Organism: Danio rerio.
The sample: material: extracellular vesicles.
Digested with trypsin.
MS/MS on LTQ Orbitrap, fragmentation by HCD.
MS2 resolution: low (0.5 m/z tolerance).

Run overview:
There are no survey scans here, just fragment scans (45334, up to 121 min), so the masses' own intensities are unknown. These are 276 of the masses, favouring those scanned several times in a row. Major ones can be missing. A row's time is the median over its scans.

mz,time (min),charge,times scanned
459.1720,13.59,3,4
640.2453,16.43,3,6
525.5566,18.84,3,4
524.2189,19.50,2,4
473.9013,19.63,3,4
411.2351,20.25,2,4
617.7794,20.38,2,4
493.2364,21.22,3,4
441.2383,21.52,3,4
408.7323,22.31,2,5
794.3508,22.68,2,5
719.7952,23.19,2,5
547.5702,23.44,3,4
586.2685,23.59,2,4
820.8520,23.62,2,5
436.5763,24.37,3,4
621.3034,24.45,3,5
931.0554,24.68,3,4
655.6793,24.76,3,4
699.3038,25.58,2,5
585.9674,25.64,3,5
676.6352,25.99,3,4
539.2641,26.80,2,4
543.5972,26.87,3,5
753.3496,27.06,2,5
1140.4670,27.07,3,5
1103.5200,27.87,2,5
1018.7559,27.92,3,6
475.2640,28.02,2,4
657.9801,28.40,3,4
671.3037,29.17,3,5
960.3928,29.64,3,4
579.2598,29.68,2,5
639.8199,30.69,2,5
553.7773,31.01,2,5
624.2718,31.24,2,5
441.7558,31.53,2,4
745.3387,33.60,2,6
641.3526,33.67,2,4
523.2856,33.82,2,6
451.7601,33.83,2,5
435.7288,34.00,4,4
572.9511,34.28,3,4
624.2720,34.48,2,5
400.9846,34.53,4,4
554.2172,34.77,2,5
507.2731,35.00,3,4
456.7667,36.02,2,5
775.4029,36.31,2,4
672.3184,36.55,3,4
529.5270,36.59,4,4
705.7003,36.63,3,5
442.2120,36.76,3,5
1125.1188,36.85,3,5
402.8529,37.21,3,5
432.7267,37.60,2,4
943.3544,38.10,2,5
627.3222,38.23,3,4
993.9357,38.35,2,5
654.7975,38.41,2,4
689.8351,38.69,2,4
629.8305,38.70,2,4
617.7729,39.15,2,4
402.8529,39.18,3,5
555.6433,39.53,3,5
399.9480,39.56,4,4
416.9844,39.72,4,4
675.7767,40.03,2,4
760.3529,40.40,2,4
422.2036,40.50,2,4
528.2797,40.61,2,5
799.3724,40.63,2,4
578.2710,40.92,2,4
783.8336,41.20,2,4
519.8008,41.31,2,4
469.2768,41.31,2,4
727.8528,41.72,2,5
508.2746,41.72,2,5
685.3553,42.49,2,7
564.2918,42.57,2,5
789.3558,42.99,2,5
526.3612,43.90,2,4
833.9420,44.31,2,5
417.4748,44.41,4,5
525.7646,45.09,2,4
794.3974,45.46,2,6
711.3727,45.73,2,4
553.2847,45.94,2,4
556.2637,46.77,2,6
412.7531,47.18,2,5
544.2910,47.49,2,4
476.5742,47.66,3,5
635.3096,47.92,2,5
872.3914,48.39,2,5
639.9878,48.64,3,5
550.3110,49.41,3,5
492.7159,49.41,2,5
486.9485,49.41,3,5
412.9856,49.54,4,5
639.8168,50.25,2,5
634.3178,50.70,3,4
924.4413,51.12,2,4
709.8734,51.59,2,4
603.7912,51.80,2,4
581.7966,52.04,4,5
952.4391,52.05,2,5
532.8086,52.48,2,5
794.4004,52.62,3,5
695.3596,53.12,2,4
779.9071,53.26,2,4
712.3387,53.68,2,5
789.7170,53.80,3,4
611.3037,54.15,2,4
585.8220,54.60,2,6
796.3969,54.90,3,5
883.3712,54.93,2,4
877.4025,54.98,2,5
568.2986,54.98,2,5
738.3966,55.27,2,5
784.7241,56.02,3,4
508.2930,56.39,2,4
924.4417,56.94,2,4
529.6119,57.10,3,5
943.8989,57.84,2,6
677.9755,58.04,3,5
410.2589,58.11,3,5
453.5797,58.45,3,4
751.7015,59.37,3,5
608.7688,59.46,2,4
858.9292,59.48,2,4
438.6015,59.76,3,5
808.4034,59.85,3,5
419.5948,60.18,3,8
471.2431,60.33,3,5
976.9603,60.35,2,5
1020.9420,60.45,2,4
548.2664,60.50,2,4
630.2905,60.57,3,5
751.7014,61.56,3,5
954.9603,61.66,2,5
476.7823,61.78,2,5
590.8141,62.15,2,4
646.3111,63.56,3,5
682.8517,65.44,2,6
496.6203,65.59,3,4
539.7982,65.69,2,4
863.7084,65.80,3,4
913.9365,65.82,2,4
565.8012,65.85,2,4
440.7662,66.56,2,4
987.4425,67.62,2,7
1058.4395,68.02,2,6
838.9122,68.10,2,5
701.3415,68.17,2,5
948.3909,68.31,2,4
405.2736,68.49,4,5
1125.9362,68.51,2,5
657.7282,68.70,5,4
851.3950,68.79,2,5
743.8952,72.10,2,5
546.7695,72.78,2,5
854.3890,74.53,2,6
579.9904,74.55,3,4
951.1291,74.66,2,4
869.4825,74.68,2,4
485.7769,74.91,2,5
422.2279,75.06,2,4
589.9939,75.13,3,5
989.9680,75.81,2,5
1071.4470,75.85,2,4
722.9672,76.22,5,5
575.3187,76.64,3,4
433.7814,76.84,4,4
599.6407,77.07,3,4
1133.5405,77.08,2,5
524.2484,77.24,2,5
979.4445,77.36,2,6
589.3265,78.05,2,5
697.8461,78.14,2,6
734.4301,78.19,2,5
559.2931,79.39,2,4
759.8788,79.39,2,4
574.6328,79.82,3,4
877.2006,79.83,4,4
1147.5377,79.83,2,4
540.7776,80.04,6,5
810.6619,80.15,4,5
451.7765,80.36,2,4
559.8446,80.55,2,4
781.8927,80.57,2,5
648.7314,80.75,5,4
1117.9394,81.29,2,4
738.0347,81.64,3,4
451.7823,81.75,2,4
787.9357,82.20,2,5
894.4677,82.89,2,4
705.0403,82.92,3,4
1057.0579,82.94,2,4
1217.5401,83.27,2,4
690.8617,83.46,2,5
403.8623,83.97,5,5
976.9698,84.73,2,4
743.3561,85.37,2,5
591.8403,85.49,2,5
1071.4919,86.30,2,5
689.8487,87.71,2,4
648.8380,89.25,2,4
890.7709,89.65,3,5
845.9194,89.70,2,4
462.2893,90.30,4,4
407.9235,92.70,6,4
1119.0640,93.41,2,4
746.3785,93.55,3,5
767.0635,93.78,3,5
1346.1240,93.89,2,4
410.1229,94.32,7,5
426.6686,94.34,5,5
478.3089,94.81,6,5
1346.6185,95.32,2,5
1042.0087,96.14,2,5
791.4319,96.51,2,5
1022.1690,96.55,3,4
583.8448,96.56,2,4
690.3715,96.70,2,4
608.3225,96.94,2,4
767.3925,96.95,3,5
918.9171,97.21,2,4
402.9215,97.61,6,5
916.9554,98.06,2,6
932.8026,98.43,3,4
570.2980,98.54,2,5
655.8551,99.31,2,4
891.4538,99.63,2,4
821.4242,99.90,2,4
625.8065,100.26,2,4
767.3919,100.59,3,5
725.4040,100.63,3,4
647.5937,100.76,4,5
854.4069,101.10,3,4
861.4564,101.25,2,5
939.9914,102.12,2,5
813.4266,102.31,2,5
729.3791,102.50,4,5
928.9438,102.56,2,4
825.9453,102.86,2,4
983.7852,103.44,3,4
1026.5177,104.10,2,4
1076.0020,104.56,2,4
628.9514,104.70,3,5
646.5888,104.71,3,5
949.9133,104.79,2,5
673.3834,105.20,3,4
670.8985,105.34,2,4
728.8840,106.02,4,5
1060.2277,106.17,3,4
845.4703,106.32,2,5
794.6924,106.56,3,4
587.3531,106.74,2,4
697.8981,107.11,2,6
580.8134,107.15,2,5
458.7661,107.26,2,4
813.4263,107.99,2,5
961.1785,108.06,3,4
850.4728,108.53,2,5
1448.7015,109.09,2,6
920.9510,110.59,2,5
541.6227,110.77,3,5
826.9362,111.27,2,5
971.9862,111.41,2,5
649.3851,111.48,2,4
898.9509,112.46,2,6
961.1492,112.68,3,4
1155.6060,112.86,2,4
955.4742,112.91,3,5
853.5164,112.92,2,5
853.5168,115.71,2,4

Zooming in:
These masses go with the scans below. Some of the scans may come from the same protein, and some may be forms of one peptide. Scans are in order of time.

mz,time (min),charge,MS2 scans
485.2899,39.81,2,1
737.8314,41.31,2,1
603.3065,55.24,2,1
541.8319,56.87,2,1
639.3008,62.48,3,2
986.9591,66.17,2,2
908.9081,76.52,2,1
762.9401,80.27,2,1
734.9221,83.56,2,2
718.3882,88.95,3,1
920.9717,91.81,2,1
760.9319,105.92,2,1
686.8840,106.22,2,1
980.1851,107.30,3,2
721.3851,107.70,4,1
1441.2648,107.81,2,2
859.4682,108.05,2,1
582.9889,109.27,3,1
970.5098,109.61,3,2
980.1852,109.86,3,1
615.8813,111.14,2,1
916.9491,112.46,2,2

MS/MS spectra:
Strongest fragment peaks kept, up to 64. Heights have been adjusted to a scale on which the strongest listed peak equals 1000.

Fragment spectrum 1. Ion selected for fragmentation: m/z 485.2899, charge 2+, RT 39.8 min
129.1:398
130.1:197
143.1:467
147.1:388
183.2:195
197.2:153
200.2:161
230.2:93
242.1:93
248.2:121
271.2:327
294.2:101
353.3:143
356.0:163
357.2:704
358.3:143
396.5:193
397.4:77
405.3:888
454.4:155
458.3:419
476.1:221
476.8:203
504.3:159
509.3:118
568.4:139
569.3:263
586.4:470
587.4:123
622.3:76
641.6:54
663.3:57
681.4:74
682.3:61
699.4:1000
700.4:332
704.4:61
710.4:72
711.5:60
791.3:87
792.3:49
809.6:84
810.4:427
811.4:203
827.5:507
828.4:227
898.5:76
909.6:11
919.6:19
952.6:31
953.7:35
Peak labels: 147.1 is y(1) +K, 357.2 is y(3) +PI, 458.3 is y(4) +T, 586.4 is y(5) +Q, 294.2 is y(5)++, 699.4 is y(6) +L, 827.5 is y(7) +Q, 898.5 is y(8) +A, 143.1 is b(2) +AA, 271.2 is b(3) +Q, 710.4 is b(7), 129.1 is y(1)-H2O, 242.1 is y(2)-H2O, 568.4 is y(5)-H2O, 569.3 is y(5)-NH3, 681.4 is y(6)-H2O, 809.6 is y(7)-H2O, 810.4 is y(7)-NH3, 476.1 is parent-H2O++, 358.3 is y(3) M+1, 587.4 is y(5) M+1, 700.4 is y(6) M+1, 811.4 is y(7)-NH3 M+1, 828.4 is y(7) M+1
Proposed peptide: AAQLQTPIK
Estimated confidence: near certain, 99%

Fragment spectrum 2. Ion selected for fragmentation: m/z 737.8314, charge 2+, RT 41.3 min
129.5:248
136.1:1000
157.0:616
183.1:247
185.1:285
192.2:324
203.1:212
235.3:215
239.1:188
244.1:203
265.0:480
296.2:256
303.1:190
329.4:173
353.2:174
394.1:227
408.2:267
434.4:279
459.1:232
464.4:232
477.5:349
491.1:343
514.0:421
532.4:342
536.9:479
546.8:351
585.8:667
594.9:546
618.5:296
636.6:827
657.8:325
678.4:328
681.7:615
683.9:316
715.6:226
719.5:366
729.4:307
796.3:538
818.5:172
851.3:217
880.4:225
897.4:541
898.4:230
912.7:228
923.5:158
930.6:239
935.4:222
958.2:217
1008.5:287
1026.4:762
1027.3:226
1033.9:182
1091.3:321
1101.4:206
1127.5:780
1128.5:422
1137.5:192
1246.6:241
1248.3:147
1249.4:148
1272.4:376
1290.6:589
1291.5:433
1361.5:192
Peak labels: 408.2 is y(3) +C[Carbamidomethyl]TK, 796.3 is y(6) +C[Carbamidomethyl]VE, 897.4 is y(7) +T, 1026.4 is y(8) +E, 514.0 is y(8)++, 1127.5 is y(9) +T, 1290.6 is y(10) +Y, 1361.5 is y(11) +A, 185.1 is b(2) +LA, 880.4 is y(7)-NH3, 1008.5 is y(8)-H2O, 157.0 is a(2), 136.1 is imm Y, 898.4 is y(7) M+1, 1027.3 is y(8) M+1, 1128.5 is y(9) M+1, 1291.5 is y(10) M+1
Proposed peptide: LAYTETC[Carbamidomethyl]VEC[Carbamidomethyl]TK
Estimated confidence: near certain, 99%

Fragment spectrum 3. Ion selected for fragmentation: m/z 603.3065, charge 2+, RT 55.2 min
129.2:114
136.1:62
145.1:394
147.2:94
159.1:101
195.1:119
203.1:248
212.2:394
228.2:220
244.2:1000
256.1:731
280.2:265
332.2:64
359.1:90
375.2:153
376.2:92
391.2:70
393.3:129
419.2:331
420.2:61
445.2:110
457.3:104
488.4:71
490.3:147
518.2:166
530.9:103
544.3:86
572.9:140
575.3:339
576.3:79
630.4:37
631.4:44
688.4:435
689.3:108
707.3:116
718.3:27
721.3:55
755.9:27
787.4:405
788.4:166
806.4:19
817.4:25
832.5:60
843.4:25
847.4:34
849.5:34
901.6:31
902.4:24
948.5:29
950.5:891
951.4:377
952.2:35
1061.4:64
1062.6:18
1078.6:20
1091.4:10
Peak labels: 147.2 is y(1) +K, 244.2 is y(2) +P, 359.1 is y(3) +D, 488.4 is y(4) +E, 575.3 is y(5) +S, 688.4 is y(6) +I, 787.4 is y(7) +V, 950.5 is y(8) +Y, 1078.6 is y(9) +Q, 256.1 is b(2) +[Delta:H(2)C(2)]-TQ, 419.2 is b(3) +Y, 518.2 is b(4) +V, 631.4 is b(5) +I, 718.3 is b(6) +S, 847.4 is b(7) +E, 129.2 is y(1)-H2O, 1061.4 is y(9)-NH3, 530.9 is y(9)-H2O++, 228.2 is a(2), 391.2 is a(3), 490.3 is a(4), 136.1 is imm Y, 420.2 is b(3) M+1, 576.3 is y(5) M+1, 689.3 is y(6) M+1, 788.4 is y(7) M+1, 951.4 is y(8) M+1, 1062.6 is y(9)-NH3 M+1
Proposed peptide: [Delta:H(2)C(2)]-TQYVISEDPK
Estimated confidence: very likely, 85%

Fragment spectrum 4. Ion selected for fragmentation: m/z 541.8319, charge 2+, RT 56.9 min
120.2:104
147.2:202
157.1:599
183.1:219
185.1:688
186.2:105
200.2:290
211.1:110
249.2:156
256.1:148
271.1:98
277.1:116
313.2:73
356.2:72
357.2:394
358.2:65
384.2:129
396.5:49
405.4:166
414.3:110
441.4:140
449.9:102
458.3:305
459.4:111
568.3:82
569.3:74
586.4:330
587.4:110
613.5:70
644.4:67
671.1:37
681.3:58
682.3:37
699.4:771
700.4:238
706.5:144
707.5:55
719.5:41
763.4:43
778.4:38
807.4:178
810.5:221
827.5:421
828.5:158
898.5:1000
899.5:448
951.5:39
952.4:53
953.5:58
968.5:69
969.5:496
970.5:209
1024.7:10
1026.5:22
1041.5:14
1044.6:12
Compared with scan 1, this peptide measures about 113.08 Da heavier. Shared peaks include that scan's y(1), y(3), y(4), y(5), y(6), y(7) and y(8). Shifted by that mass: scan 1's b(2) to 256.1 (b(3) here), b(3) to 384.2 (b(4) here).
Peak labels: 147.2 is y(1) +K, 357.2 is y(3) +PI, 458.3 is y(4) +T, 586.4 is y(5) +Q, 699.4 is y(6) +L, 827.5 is y(7) +Q, 414.3 is y(7)++, 898.5 is y(8) +A, 449.9 is y(8)++, 969.5 is y(9) +A, 185.1 is b(2) +LA, 256.1 is b(3) +A, 384.2 is b(4) +Q, 568.3 is y(5)-H2O, 681.3 is y(6)-H2O, 810.5 is y(7)-NH3, 405.4 is y(7)-H2O++, 951.5 is y(9)-H2O, 952.4 is y(9)-NH3, 157.1 is a(2), 356.2 is a(4), 358.2 is y(3) M+1, 459.4 is y(4) M+1, 587.4 is y(5) M+1, 700.4 is y(6) M+1, 828.5 is y(7) M+1, 899.5 is y(8) M+1, 970.5 is y(9) M+1
Proposed peptide: LAAQLQTPIK
Estimated confidence: near certain, 99%

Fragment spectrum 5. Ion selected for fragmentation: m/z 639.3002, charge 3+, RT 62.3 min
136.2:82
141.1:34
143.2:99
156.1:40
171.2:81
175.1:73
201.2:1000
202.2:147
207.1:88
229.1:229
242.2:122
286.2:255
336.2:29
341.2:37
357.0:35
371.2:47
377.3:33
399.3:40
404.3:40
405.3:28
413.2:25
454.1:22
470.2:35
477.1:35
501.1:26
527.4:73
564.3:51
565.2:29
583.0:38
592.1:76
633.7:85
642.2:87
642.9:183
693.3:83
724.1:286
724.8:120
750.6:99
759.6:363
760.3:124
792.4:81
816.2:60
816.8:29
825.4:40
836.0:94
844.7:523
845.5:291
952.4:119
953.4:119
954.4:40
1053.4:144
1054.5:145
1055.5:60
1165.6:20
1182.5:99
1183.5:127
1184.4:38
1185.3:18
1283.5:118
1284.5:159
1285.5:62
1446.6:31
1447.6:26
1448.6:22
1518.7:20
Peak labels: 175.1 is y(1) +R, 404.3 is y(3) +TK, 564.3 is y(4) +C[Carbamidomethyl], 693.3 is y(5) +E, 792.4 is y(6) +V, 952.4 is y(7) +C[Carbamidomethyl], 1053.4 is y(8) +T, 527.4 is y(8)++, 1182.5 is y(9) +E, 1283.5 is y(10) +T, 642.2 is y(10)++, 1446.6 is y(11) +Y, 724.1 is y(11)++, 759.6 is y(12)++ +A, 844.7 is y(14)++ +GL, 229.1 is b(2) +DI, 286.2 is b(3) +G, 399.3 is b(4) +L, 470.2 is b(5) +A, 201.2 is a(2), 371.2 is a(4), 136.2 is imm Y, 1447.6 is y(11) M+1
Proposed peptide: DIGLAYTETC[Carbamidomethyl]VEC[Carbamidomethyl]TKR
Estimated confidence: near certain, 99%

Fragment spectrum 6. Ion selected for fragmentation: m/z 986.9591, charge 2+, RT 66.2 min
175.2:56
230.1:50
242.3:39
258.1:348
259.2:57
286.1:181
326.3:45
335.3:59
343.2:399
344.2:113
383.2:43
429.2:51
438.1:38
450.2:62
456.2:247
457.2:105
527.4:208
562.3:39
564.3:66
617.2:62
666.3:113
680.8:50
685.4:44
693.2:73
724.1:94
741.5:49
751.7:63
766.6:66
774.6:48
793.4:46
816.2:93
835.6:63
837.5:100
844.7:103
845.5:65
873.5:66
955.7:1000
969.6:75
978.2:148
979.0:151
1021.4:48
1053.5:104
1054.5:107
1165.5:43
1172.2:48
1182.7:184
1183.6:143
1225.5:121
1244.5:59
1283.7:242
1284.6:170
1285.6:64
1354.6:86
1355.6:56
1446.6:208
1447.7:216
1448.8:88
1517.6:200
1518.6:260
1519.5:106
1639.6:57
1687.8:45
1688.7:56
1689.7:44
Relative to scan 5, this peptide measures about 57.02 Da heavier. Shared peaks include that scan's y(4), y(5), y(8), y(9), y(10), y(11), y(11)++ and y(14)++. Moved by the same mass: that scan's b(2) to 286.1, b(3) to 343.2, b(4) to 456.2.
Peak labels: 175.2 is y(1) +R, 564.3 is y(4) +C[Carbamidomethyl]TK, 693.2 is y(5) +E, 1053.5 is y(8) +TC[Carbamidomethyl]V, 1182.7 is y(9) +E, 1283.7 is y(10) +T, 1446.6 is y(11) +Y, 724.1 is y(11)++, 1517.6 is y(12) +A, 816.2 is y(13)++ +L, 1687.8 is y(14) +G, 844.7 is y(14)++, 286.1 is b(2) +[Carbamidomethyl]-DI, 343.2 is b(3) +G, 456.2 is b(4) +L, 1021.4 is b(9), 1165.5 is y(9)-NH3, 438.1 is b(4)-H2O, 258.1 is a(2), 527.4 is b(5) or y(8)++, 978.2 is parent-H2O++, 457.2 is b(4) M+1, 1183.6 is y(9) M+1, 1284.6 is y(10) M+1, 1447.7 is y(11) M+1, 1688.7 is y(14) M+1
Proposed peptide: [Carbamidomethyl]-DIGLAYTETC[Carbamidomethyl]VEC[Carbamidomethyl]TKR
Estimated confidence: likely, 65%
Other contenders: D[Carbamidomethyl]IGLAYTETC[Carbamidomethyl]VEC[Carbamidomethyl]TKR - long shot, 5%

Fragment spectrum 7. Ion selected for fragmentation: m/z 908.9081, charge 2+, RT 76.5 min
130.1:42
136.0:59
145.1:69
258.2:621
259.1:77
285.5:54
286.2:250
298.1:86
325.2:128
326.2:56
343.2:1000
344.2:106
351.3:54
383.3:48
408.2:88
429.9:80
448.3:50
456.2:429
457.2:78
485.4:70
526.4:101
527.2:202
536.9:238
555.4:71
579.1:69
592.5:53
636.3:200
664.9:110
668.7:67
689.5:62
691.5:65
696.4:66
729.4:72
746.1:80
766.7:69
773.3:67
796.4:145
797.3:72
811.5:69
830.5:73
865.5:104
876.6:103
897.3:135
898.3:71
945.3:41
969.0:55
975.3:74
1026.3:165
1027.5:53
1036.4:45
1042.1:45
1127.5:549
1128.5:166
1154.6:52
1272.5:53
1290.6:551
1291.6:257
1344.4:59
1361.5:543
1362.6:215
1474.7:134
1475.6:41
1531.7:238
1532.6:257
Compared with scan 2, the neutral mass is about 342.15 Da heavier. The peaks in common include that scan's y(3), y(6), y(7), y(8), y(9), y(10) and y(11). Shifted by that mass: scan 2's b(2) to 527.2 (b(5) here).
Peak labels: 408.2 is y(3) +C[Carbamidomethyl]TK, 636.3 is y(5) +VE, 796.4 is y(6) +C[Carbamidomethyl], 897.3 is y(7) +T, 1026.3 is y(8) +E, 1127.5 is y(9) +T, 1290.6 is y(10) +Y, 1361.5 is y(11) +A, 1474.7 is y(12) +L, 1531.7 is y(13) +G, 286.2 is b(2) +[Carbamidomethyl]-DI, 343.2 is b(3) +G, 456.2 is b(4) +L, 527.2 is b(5) +A, 130.1 is y(1)-NH3, 555.4 is y(9)-H2O++, 1272.5 is y(10)-H2O, 325.2 is b(3)-H2O, 773.3 is b(7)-H2O, 145.1 is a(1), 258.2 is a(2), 136.0 is imm Y, 457.2 is b(4) M+1, 797.3 is y(6) M+1, 898.3 is y(7) M+1, 1027.5 is y(8) M+1, 1128.5 is y(9) M+1, 1291.6 is y(10) M+1, 1362.6 is y(11) M+1, 1475.6 is y(12) M+1, 1532.6 is y(13) M+1
Proposed peptide: [Carbamidomethyl]-DIGLAYTETC[Carbamidomethyl]VEC[Carbamidomethyl]TK
Estimated confidence: toss-up, 55%
Other contenders: D[Carbamidomethyl]IGLAYTETC[Carbamidomethyl]VEC[Carbamidomethyl]TK - long shot, 15%

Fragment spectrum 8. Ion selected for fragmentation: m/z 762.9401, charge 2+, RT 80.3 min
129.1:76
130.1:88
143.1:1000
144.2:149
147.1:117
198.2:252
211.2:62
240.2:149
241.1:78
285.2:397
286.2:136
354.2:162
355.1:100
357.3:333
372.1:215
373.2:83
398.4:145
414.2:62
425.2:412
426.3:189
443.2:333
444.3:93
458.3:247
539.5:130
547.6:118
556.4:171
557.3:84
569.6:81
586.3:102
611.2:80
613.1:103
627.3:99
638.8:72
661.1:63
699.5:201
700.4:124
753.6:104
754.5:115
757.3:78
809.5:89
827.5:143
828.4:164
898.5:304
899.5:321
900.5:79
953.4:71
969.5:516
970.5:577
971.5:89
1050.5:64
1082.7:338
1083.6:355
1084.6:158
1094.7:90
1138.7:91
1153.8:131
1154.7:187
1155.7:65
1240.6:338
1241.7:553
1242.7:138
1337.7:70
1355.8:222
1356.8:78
Against scan 4, this peptide measures about 442.22 Da heavier. Recurring here: scan 4's y(3), y(4), y(5), y(6), y(7), y(7)++, y(8) and y(9). Moved by the same mass: scan 4's b(2) to 627.3 (b(6) here).
Peak labels: 147.1 is y(1) +K, 357.3 is y(3) +PI, 458.3 is y(4) +T, 586.3 is y(5) +Q, 699.5 is y(6) +L, 827.5 is y(7) +Q, 414.2 is y(7)++, 898.5 is y(8) +A, 969.5 is y(9) +A, 1082.7 is y(10) +L, 1153.8 is y(11) +A, 1240.6 is y(12) +S, 285.2 is b(2) +[Carbamidomethyl]-LN, 372.1 is b(3) +S, 443.2 is b(4) +A, 556.4 is b(5) +L, 627.3 is b(6) +A, 129.1 is y(1)-H2O, 130.1 is y(1)-NH3, 1337.7 is y(13)-NH3, 354.2 is b(3)-H2O, 425.2 is b(4)-H2O, 1050.5 is b(10)-NH3, 143.1 is a(1), 809.5 is y(7)-H2O or b(8)-NH3, 444.3 is b(4) M+1, 557.3 is b(5) M+1
Proposed peptide: [Carbamidomethyl]-LNSALAAQLQTPIK
Estimated confidence: likely, 65%

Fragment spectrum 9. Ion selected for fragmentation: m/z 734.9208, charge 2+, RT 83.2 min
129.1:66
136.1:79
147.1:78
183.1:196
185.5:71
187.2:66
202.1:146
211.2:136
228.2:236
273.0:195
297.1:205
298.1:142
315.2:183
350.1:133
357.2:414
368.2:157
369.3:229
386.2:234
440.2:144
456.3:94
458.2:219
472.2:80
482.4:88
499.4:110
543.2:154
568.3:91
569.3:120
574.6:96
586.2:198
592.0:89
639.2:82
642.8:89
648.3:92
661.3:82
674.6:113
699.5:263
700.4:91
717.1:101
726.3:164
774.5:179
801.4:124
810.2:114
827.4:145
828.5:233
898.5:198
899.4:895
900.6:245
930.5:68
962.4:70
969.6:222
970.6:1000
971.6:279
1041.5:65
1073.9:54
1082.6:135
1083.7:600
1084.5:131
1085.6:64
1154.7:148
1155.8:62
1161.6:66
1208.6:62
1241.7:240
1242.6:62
Against scan 4, the neutral mass is about 386.18 Da heavier. The peaks in common include scan 4's y(1), y(3), y(4), y(5) and y(6).
Peak labels: 147.1 is y(1) +K, 357.2 is y(3) +PI, 458.2 is y(4) +T, 586.2 is y(5) +Q, 699.5 is y(6) +L, 828.5 is y(7) +Q[Deamidated], 899.4 is y(8) +A, 970.6 is y(9) +A, 1083.7 is y(10) +L, 1154.7 is y(11) +A, 1241.7 is y(12) +S, 228.2 is b(2) +LN, 315.2 is b(3) +S, 386.2 is b(4) +A, 499.4 is b(5) +L, 129.1 is y(1)-H2O, 211.2 is b(2)-NH3, 297.1 is b(3)-H2O, 368.2 is b(4)-H2O, 369.3 is b(4)-NH3, 700.4 is y(6) M+1, 900.6 is y(8) M+1, 971.6 is y(9) M+1, 1155.8 is y(11) M+1, 1242.6 is y(12) M+1
Proposed peptide: LNSALAAQ[Deamidated]LQTPIK
Estimated confidence: very likely, 95%

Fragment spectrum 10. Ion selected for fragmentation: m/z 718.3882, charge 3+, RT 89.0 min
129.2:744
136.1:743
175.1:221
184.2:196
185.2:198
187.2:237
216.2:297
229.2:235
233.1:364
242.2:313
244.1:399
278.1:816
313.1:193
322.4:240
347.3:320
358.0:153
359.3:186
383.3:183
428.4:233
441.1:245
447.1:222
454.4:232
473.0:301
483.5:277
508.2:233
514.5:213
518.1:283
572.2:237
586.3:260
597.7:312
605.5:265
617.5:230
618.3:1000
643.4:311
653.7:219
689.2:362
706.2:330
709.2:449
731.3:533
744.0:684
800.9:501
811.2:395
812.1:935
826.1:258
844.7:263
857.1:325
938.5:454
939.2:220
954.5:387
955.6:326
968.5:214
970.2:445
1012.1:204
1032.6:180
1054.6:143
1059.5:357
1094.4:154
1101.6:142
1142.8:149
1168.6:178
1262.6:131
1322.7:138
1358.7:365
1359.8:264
Peak labels: 347.3 is y(3) +TVK, 618.3 is y(6) +AEA, 731.3 is y(7) +I, 1059.5 is y(11), 1358.7 is y(14) +PSD, 744.0 is y(15)++ +K, 800.9 is y(16)++ +I, 857.1 is y(17)++ +I, 938.5 is y(18)++ +Y, 278.1 is b(2) +YN, 441.1 is b(3) +Y, 1094.4 is b(9), 954.5 is b(18)++, 129.2 is y(1)-H2O, 229.2 is y(2)-NH3, 136.1 is imm Y, 1359.8 is y(14) M+1
Proposed peptide: YNYIIKPSDSGALIAEATVK
Estimated confidence: near certain, 99%

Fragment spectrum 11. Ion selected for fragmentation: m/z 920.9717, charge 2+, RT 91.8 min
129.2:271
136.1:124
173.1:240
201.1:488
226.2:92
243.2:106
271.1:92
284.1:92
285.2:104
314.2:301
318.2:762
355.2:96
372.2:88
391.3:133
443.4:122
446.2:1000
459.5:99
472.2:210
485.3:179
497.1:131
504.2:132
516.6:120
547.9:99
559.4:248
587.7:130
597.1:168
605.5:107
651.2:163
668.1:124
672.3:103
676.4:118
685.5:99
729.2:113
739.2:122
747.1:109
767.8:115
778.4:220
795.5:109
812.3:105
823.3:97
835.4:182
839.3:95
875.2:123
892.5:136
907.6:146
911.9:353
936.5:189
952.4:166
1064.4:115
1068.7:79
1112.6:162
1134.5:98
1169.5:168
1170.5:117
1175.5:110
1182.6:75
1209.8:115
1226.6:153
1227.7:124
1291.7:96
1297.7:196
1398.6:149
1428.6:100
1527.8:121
Peak labels: 318.2 is y(3) +PSD, 446.2 is y(4) +K, 559.4 is y(5) +I, 672.3 is y(6) +I, 835.4 is y(7) +Y, 1112.6 is y(9) +YN, 1226.6 is y(10) +N, 1297.7 is y(11) +A, 1398.6 is y(12) +T, 1527.8 is y(13) +E, 201.1 is b(2) +SL, 314.2 is b(3) +I, 443.4 is b(4) +E, 892.5 is b(8), 1169.5 is b(10) +NY, 173.1 is a(2), 911.9 is parent-H2O++, 136.1 is imm Y, 1170.5 is b(10) M+1, 1227.7 is y(10) M+1
Proposed peptide: SLIETANYNYIIKPSD
Estimated confidence: near certain, 99%

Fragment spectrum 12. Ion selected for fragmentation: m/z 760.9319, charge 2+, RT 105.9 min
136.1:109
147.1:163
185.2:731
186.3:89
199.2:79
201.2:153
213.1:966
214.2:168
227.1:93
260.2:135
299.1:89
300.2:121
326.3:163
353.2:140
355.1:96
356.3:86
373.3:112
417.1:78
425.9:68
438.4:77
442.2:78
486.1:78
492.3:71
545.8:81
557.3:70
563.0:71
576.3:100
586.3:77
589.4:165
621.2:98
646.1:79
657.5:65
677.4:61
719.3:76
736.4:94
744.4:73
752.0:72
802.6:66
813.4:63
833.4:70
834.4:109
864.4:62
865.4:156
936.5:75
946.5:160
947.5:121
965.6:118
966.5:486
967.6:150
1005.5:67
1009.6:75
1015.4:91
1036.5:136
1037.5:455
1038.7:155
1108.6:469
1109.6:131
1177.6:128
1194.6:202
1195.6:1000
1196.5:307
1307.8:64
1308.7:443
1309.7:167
Peak labels: 147.1 is y(1) +K, 260.2 is y(2) +L, 373.3 is y(3) +L, 736.4 is y(6) +N[Deamidated]TF, 865.4 is y(7) +E, 966.5 is y(8) +T, 1037.5 is y(9) +A, 1108.6 is y(10) +A, 1195.6 is y(11) +S, 1308.7 is y(12) +L, 213.1 is b(2) +VL, 326.3 is b(3) +L, 545.8 is y(10)-H2O++, 1177.6 is y(11)-H2O, 589.4 is y(11)-H2O++, 185.2 is a(2), 752.0 is parent-H2O++, 967.6 is y(8) M+1, 1038.7 is y(9) M+1, 1109.6 is y(10) M+1, 1196.5 is y(11) M+1, 1309.7 is y(12) M+1
Proposed peptide: VLLSAATEN[Deamidated]TFLLK
Estimated confidence: near certain, 98%

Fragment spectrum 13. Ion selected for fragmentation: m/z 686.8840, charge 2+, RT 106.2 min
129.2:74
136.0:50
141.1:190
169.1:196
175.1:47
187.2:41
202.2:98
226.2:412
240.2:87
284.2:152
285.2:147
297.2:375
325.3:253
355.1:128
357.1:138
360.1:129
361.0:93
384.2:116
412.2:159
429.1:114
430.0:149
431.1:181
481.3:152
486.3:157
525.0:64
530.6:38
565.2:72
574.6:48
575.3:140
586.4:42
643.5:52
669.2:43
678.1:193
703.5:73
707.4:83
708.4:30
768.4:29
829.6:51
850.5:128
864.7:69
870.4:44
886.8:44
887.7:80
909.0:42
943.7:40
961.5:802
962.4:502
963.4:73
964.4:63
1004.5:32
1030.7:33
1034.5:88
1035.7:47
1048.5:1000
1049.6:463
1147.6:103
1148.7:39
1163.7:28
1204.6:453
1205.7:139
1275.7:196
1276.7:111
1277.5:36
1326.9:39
Peak labels: 175.1 is y(1) +R, 565.2 is y(4) +NLY, 961.5 is y(8), 1048.5 is y(9) +S, 525.0 is y(9)++, 1147.6 is y(10) +V, 1204.6 is y(11) +G, 1275.7 is y(12) +A, 169.1 is b(2) +PA, 226.2 is b(3) +G, 325.3 is b(4) +V, 412.2 is b(5) +S, 1030.7 is y(9)-H2O, 141.1 is a(2), 297.2 is a(4), 384.2 is a(5), 481.3 is y(8)++ or a(6), 678.1 is parent-H2O++, 136.0 is imm Y, 962.4 is y(8) M+1, 1049.6 is y(9) M+1, 1148.7 is y(10) M+1, 1205.7 is y(11) M+1, 1276.7 is y(12) M+1
Proposed peptide: PAGVSPSVLNLYR
Estimated confidence: near certain, 99%

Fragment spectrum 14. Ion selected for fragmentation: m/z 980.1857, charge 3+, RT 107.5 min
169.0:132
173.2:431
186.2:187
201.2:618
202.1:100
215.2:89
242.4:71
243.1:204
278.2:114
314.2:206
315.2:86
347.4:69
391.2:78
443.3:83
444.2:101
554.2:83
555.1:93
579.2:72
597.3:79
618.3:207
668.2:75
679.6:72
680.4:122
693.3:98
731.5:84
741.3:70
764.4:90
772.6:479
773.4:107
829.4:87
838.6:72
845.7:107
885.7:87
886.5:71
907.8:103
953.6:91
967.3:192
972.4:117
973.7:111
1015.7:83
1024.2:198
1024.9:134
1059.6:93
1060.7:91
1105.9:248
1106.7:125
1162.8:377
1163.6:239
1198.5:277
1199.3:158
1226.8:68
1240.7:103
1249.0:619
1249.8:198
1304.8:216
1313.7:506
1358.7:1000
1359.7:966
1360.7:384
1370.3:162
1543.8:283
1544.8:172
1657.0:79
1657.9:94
Relative to scan 10, this peptide measures about 785.39 Da heavier. Recurring here: that scan's y(3), y(6), y(7), y(11) and y(14).
Peak labels: 347.4 is y(3) +TVK, 618.3 is y(6) +AEA, 731.5 is y(7) +I, 1059.6 is y(11), 1358.7 is y(14) +PSD, 1543.8 is y(15) +K[Carbamidomethyl], 772.6 is y(15)++, 1657.0 is y(16) +I, 829.4 is y(16)++, 885.7 is y(17)++ +I, 967.3 is y(18)++ +Y, 1024.2 is y(19)++ +N, 1105.9 is y(20)++ +Y, 1162.8 is y(21)++ +N, 1198.5 is y(22)++ +A, 1249.0 is y(23)++ +T, 1313.7 is y(24)++ +E, 201.2 is b(2) +SL, 314.2 is b(3) +I, 443.3 is b(4) +E, 597.3 is b(6)-H2O, 173.2 is a(2), 1359.7 is y(14) M+1, 1544.8 is y(15) M+1, 1657.9 is y(16) M+1
Proposed peptide: SLIETANYNYIIK[Carbamidomethyl]PSDSGALIAEATVK
Estimated confidence: very likely, 90%

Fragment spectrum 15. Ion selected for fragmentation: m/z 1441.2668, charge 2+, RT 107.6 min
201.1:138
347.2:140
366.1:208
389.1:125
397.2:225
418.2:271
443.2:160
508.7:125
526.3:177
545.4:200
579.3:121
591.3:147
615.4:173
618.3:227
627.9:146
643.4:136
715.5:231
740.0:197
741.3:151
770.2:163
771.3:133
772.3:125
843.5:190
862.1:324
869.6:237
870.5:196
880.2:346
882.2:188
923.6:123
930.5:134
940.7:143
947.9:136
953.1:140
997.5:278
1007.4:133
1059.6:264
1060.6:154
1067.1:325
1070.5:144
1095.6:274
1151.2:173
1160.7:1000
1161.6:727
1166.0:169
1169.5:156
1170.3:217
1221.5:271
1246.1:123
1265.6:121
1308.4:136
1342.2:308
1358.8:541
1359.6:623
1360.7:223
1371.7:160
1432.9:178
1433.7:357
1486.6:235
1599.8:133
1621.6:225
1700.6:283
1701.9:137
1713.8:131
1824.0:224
Compared with scan 14, the neutral mass is about 57.02 Da lighter. The peaks in common include scan 14's b(2), b(4), y(3), y(6), y(11) and y(14). Moved by the same mass: scan 14's y(15) to 1486.6, y(16) to 1599.8.
Peak labels: 347.2 is y(3) +TVK, 418.2 is y(4) +A, 618.3 is y(6) +AE, 1059.6 is y(11), 1358.8 is y(14) +PSD, 1486.6 is y(15) +K, 1599.8 is y(16) +I, 201.1 is b(2) +SL, 443.2 is b(4) +IE, 615.4 is b(6) +TA, 1169.5 is b(10), 1160.7 is y(22)-H2O++, 526.3 is b(5)-H2O, 1265.6 is b(11)-NH3, 1067.1 is b(20)-H2O++, 1060.6 is y(11) M+1
Proposed peptide: SLIETANYNYIIKPSDSGALIAEATVK
Estimated confidence: very likely, 90%

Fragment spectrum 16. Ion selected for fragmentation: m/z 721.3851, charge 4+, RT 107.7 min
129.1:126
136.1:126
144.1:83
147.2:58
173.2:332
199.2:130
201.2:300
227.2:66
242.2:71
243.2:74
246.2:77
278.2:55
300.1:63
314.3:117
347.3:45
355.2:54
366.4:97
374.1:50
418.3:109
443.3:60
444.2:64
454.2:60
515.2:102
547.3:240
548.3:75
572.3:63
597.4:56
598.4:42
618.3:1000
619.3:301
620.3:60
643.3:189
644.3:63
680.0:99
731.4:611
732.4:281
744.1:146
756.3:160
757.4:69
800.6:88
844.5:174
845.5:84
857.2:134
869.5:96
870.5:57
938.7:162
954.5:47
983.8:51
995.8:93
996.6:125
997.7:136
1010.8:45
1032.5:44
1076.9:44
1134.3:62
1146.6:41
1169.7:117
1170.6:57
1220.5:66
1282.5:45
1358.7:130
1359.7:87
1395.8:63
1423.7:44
Peak labels: 147.2 is y(1) +K, 246.2 is y(2) +V, 347.3 is y(3) +T, 418.3 is y(4) +A, 547.3 is y(5) +E, 618.3 is y(6) +A, 731.4 is y(7) +I, 366.4 is y(7)++, 844.5 is y(8) +L, 1358.7 is y(14), 680.0 is y(14)++, 744.1 is y(15)++ +K, 800.6 is y(16)++ +I, 857.2 is y(17)++ +I, 938.7 is y(18)++ +Y, 995.8 is y(19)++ +N, 1134.3 is y(21)++ +NY, 201.2 is b(2) +SL, 314.3 is b(3) +I, 443.3 is b(4) +E, 1282.5 is b(11), 1395.8 is b(12) +I, 129.1 is y(1)-H2O, 954.5 is y(10)-H2O, 597.4 is b(6)-H2O, 173.2 is a(2), 1169.7 is y(22)++ or b(10), 136.1 is imm Y, 548.3 is y(5) M+1, 619.3 is y(6) M+1, 732.4 is y(7) M+1, 845.5 is y(8) M+1, 1359.7 is y(14) M+1
Proposed peptide: SLIETANYNYIIKPSDSGALIAEATVK as its M+1 isotope
Estimated confidence: near certain, 98%

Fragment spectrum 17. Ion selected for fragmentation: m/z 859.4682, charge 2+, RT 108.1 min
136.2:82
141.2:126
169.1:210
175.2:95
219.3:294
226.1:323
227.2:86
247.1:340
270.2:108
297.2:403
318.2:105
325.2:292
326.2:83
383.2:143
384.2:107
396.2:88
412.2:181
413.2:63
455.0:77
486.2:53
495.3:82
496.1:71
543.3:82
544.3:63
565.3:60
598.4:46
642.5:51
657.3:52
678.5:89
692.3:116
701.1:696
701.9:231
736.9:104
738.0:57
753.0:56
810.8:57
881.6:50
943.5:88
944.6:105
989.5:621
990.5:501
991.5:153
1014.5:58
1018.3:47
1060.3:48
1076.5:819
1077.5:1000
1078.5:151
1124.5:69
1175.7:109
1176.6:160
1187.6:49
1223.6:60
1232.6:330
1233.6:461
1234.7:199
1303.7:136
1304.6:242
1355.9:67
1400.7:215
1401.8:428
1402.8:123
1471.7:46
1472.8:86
Peak labels: 175.2 is y(1) +R, 565.3 is y(4) +NLY, 678.5 is y(5) +L, 989.5 is y(8) +PS[Formyl]V, 495.3 is y(8)++, 1076.5 is y(9) +S, 1175.7 is y(10) +V, 1232.6 is y(11) +G, 1303.7 is y(12) +A, 1400.7 is y(13) +P, 701.1 is y(13)++, 1471.7 is y(14) +A, 247.1 is b(2) +VF, 318.2 is b(3) +A, 486.2 is b(5) +PA, 543.3 is b(6) +G, 642.5 is b(7) +V, 136.2 is imm Y
Proposed peptide: VFAPAGVSPS[Formyl]VLNLYR
Estimated confidence: very likely, 85%

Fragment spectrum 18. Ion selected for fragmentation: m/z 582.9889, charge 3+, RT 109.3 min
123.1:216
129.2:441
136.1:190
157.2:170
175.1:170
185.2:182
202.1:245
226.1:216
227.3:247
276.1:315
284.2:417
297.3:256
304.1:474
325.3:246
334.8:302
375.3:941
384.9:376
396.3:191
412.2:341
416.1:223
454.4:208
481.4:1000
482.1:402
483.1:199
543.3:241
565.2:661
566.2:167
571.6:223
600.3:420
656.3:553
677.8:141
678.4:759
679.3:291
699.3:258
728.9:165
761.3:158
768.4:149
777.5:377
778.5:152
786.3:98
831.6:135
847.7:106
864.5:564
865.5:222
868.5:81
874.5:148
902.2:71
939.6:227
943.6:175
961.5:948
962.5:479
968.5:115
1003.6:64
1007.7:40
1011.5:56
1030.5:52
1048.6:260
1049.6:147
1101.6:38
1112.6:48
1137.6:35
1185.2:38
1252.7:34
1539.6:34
Compared with scan 17, the neutral mass is about 29.02 Da heavier. The peaks in common include scan 17's y(1), y(4) and y(5).
Peak labels: 175.1 is y(1) +R, 226.1 is y(3)++ +LY, 565.2 is y(4) +N, 678.4 is y(5) +L, 777.5 is y(6) +V, 864.5 is y(7) +S, 961.5 is y(8) +P, 481.4 is y(8)++, 1048.6 is y(9) +S, 157.2 is b(1) +[Carbamidomethyl]-V, 304.1 is b(2) +F, 375.3 is b(3) +A, 543.3 is b(5) +PA, 600.3 is b(6) +G, 699.3 is b(7) +V, 943.6 is y(8)-H2O, 1030.5 is y(9)-H2O, 768.4 is b(8)-H2O, 384.9 is b(8)-H2O++, 129.2 is a(1), 276.1 is a(2), 136.1 is imm Y, 566.2 is y(4) M+1, 679.3 is y(5) M+1, 778.5 is y(6) M+1, 962.5 is y(8) M+1, 1049.6 is y(9) M+1
Proposed peptide: [Carbamidomethyl]-VFAPAGVSPSVLNLYR
Estimated confidence: very likely, 90%

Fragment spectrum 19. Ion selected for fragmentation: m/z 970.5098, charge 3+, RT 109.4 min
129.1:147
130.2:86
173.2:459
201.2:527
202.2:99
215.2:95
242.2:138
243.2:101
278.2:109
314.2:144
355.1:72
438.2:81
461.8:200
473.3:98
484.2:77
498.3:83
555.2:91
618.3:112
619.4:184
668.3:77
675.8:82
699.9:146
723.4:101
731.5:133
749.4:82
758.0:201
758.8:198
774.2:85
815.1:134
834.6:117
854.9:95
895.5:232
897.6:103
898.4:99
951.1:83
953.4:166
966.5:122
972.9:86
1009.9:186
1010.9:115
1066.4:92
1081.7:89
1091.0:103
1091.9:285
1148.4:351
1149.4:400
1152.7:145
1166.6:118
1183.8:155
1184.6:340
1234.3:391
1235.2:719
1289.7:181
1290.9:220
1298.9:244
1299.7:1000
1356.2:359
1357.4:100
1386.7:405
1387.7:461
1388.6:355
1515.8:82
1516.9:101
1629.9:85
Relative to scan 15, the neutral mass is about 27.99 Da heavier. The peaks in common include scan 15's b(2) and y(6). Shifted by that mass: scan 15's y(14) to 1386.7.
Peak labels: 618.3 is y(6), 731.5 is y(7) +I, 1289.7 is y(13), 1386.7 is y(14) +P, 758.0 is y(15)++ +K, 1009.9 is y(19)++, 1091.0 is y(20)++ +Y, 1148.4 is y(21)++ +N, 1183.8 is y(22)++ +A, 1234.3 is y(23)++ +T, 1298.9 is y(24)++ +E, 201.2 is b(2) +SL, 314.2 is b(3) +I, 854.9 is b(15)++, 129.1 is y(1)-H2O, 897.6 is y(9)-H2O, 1184.6 is y(12)-H2O, 1152.7 is b(10)-NH3, 173.2 is a(2)
Proposed peptide: SLIETANYNYIIKPSDS[Formyl]GALIAEATVK
Estimated confidence: toss-up, 60%
Other contenders: SLIETANYNYIIKPS[Formyl]DSGALIAEATVK - long shot, 25%

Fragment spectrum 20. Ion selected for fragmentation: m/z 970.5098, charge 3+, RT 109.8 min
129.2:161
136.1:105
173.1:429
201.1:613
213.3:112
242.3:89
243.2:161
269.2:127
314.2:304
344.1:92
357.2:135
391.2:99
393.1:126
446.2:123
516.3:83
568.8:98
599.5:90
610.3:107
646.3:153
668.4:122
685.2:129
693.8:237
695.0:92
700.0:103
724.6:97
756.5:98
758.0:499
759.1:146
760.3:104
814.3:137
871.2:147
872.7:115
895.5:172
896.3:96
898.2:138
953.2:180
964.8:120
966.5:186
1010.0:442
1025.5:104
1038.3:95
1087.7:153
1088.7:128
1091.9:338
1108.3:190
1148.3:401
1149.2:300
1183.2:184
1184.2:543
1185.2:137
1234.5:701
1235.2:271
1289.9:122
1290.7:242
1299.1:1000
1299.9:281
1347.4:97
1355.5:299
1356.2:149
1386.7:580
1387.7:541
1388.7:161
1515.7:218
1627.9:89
Compared with scan 15, this peptide measures about 27.99 Da heavier. The peaks in common include that scan's b(2). Shifted by that mass: scan 15's y(4) to 446.2, y(6) to 646.3, y(11) to 1087.7, y(14) to 1386.7, y(16) to 1627.9.
Peak labels: 446.2 is y(4), 646.3 is y(6) +AE, 872.7 is y(8) +LI, 1087.7 is y(11) +SGA, 1386.7 is y(14) +PSD, 693.8 is y(14)++, 758.0 is y(15)++ +K, 1627.9 is y(16) +I, 814.3 is y(16)++, 871.2 is y(17)++ +I, 1010.0 is y(19)++ +NY, 1148.3 is y(21)++ +NY, 1234.5 is y(23)++ +TA, 1299.1 is y(24)++ +E, 1355.5 is y(25)++ +I, 201.1 is b(2) +SL, 314.2 is b(3) +I, 129.2 is y(1)-H2O, 357.2 is y(3)-H2O, 173.1 is a(2), 516.3 is a(5), 964.8 is parent-H2O+++, 136.1 is imm Y, 1088.7 is y(11) M+1, 1387.7 is y(14) M+1
Proposed peptide: SLIETANYNYIIKPSDSGALIAEAT[Formyl]VK
Estimated confidence: very likely, 85%

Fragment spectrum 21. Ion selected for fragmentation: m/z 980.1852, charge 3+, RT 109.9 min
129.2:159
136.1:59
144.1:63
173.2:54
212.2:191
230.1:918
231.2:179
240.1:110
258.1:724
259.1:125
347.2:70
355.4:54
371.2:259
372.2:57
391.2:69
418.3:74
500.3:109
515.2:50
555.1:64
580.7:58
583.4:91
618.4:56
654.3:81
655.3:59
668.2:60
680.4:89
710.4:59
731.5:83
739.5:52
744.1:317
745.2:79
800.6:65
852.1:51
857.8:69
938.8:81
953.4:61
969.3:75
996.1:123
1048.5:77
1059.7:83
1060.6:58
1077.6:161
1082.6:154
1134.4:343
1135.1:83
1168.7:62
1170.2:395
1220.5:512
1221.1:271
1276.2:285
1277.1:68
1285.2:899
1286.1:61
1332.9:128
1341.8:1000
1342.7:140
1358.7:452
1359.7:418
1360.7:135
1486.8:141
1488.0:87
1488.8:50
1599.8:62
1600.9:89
Same precursor as scan 14, but 2 min later. A modification may sit on another residue here, which would move the fragments between the two sites. The peaks in common include scan 14's y(3), y(6), y(7), y(11) and y(14).
Peak labels: 347.2 is y(3) +TVK, 418.3 is y(4) +A, 618.4 is y(6) +AE, 731.5 is y(7) +I, 1059.7 is y(11), 1358.7 is y(14) +PSD, 1486.8 is y(15) +K, 744.1 is y(15)++, 1599.8 is y(16) +I, 800.6 is y(16)++, 938.8 is y(18)++ +YI, 1134.4 is y(21)++ +NYN, 1220.5 is y(23)++ +TA, 1285.2 is y(24)++ +E, 258.1 is b(2) +[Carbamidomethyl]-SL, 371.2 is b(3) +I, 500.3 is b(4) +E, 1048.5 is b(19)++, 129.2 is y(1)-H2O, 240.1 is b(2)-H2O, 583.4 is b(5)-H2O, 654.3 is b(6)-H2O, 230.1 is a(2), 136.1 is imm Y, 372.2 is b(3) M+1, 1060.6 is y(11) M+1, 1359.7 is y(14) M+1, 1488.0 is y(15) M+1
Proposed peptide: [Carbamidomethyl]-SLIETANYNYIIKPSDSGALIAEATVK
Estimated confidence: likely, 70%

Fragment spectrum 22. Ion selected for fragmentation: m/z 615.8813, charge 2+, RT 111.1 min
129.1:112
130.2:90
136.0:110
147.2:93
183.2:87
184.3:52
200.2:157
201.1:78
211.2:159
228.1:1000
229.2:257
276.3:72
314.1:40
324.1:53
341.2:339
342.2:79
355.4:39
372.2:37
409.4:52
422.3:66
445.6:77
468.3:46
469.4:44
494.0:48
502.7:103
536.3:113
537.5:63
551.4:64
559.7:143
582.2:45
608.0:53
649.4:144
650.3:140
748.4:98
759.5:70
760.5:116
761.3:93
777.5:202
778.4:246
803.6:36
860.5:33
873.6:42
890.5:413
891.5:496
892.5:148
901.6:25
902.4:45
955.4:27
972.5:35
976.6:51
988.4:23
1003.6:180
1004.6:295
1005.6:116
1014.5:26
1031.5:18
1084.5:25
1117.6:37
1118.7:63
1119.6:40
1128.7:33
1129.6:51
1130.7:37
Peak labels: 147.2 is y(1) +K, 422.3 is y(3) +FK, 536.3 is y(4) +N, 649.4 is y(5) +L, 777.5 is y(6) +Q, 890.5 is y(7) +L, 1003.6 is y(8) +I, 1117.6 is y(9) +N, 228.1 is b(2) +LN, 341.2 is b(3) +I, 1084.5 is b(9), 129.1 is y(1)-H2O, 759.5 is y(6)-H2O, 760.5 is y(6)-NH3, 211.2 is b(2)-NH3, 324.1 is b(3)-NH3, 200.2 is a(2)
Proposed peptide: LNILQLNFKK
Estimated confidence: near certain, 99%

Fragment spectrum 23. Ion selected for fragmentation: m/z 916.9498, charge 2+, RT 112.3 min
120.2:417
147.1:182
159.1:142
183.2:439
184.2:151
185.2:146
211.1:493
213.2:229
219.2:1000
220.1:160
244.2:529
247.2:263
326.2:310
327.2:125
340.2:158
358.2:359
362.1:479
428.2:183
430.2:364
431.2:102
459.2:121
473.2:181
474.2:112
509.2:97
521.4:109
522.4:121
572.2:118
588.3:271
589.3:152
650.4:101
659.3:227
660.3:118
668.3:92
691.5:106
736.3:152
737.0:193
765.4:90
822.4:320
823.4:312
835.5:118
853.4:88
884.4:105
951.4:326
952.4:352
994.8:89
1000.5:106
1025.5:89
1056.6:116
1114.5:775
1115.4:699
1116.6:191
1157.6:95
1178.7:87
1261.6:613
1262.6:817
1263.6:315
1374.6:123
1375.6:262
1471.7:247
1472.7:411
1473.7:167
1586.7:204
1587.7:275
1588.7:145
Peak labels: 147.1 is y(1) +K, 244.2 is y(2) +P, 430.2 is y(3) +W, 588.3 is y(5) +GT, 659.3 is y(6) +A, 822.4 is y(7) +Y, 951.4 is y(8) +E, 1114.5 is y(9) +Y, 1261.6 is y(10) +F, 1374.6 is y(11) +L, 1471.7 is y(12) +P, 736.3 is y(12)++, 1586.7 is y(13) +D, 247.2 is b(2) +FV, 362.1 is b(3) +D, 459.2 is b(4) +P, 572.2 is b(5) +L, 219.2 is a(2), 1375.6 is a(12), 159.1 is imm W, 660.3 is y(6) M+1
Proposed peptide: FVDPLFYEYAGTWPK
Estimated confidence: near certain, 99%

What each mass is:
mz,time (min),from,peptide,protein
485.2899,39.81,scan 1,AAQLQTPIK,vtg2
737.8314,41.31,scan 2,LAYTETC[Carbamidomethyl]VEC[Carbamidomethyl]TK,vtg2
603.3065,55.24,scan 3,[Delta:H(2)C(2)]-TQYVISEDPK,vtg2
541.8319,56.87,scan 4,LAAQLQTPIK,vtg2
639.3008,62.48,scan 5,DIGLAYTETC[Carbamidomethyl]VEC[Carbamidomethyl]TKR,vtg2
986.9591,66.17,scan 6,[Carbamidomethyl]-DIGLAYTETC[Carbamidomethyl]VEC[Carbamidomethyl]TKR (uncertain),"vtg2, if the peptide is right"
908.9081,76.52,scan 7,[Carbamidomethyl]-DIGLAYTETC[Carbamidomethyl]VEC[Carbamidomethyl]TK (uncertain),"vtg2, if the peptide is right"
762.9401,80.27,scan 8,[Carbamidomethyl]-LNSALAAQLQTPIK (uncertain),"vtg2, if the peptide is right"
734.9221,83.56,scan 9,LNSALAAQ[Deamidated]LQTPIK,vtg2
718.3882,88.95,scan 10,YNYIIKPSDSGALIAEATVK,vtg2
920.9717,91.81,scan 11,SLIETANYNYIIKPSD,vtg2
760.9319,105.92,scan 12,VLLSAATEN[Deamidated]TFLLK,vtg2
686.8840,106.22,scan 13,PAGVSPSVLNLYR,vtg2
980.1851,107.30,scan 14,SLIETANYNYIIK[Carbamidomethyl]PSDSGALIAEATVK,vtg2
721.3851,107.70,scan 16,SLIETANYNYIIKPSDSGALIAEATVK as its M+1 isotope,vtg2
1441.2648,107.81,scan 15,SLIETANYNYIIKPSDSGALIAEATVK,vtg2
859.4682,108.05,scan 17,VFAPAGVSPS[Formyl]VLNLYR,vtg2
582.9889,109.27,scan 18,[Carbamidomethyl]-VFAPAGVSPSVLNLYR,vtg2
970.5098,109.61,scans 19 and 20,SLIETANYNYIIKPSDSGALIAEAT[Formyl]VK,vtg2
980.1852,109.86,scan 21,[Carbamidomethyl]-SLIETANYNYIIKPSDSGALIAEATVK (uncertain),"vtg2, if the peptide is right"
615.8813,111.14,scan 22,LNILQLNFKK,vtg2
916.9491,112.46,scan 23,FVDPLFYEYAGTWPK,vtg2

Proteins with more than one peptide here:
- Scans 1, 2, 3, 4, 5, 9, 10, 11, 12, 13, 14, 15, 16, 17, 18, 19, 20, 22 and 23: 14 peptides of Vitellogenin 2 (vtg2, Q1MTC4). These scans cover residues 58-86, 95-108, 119-134, 137-146, 164-173, 195-210 and 213-239 of its 1631 residues. Scans 6, 7, 8 and 21 may belong here too.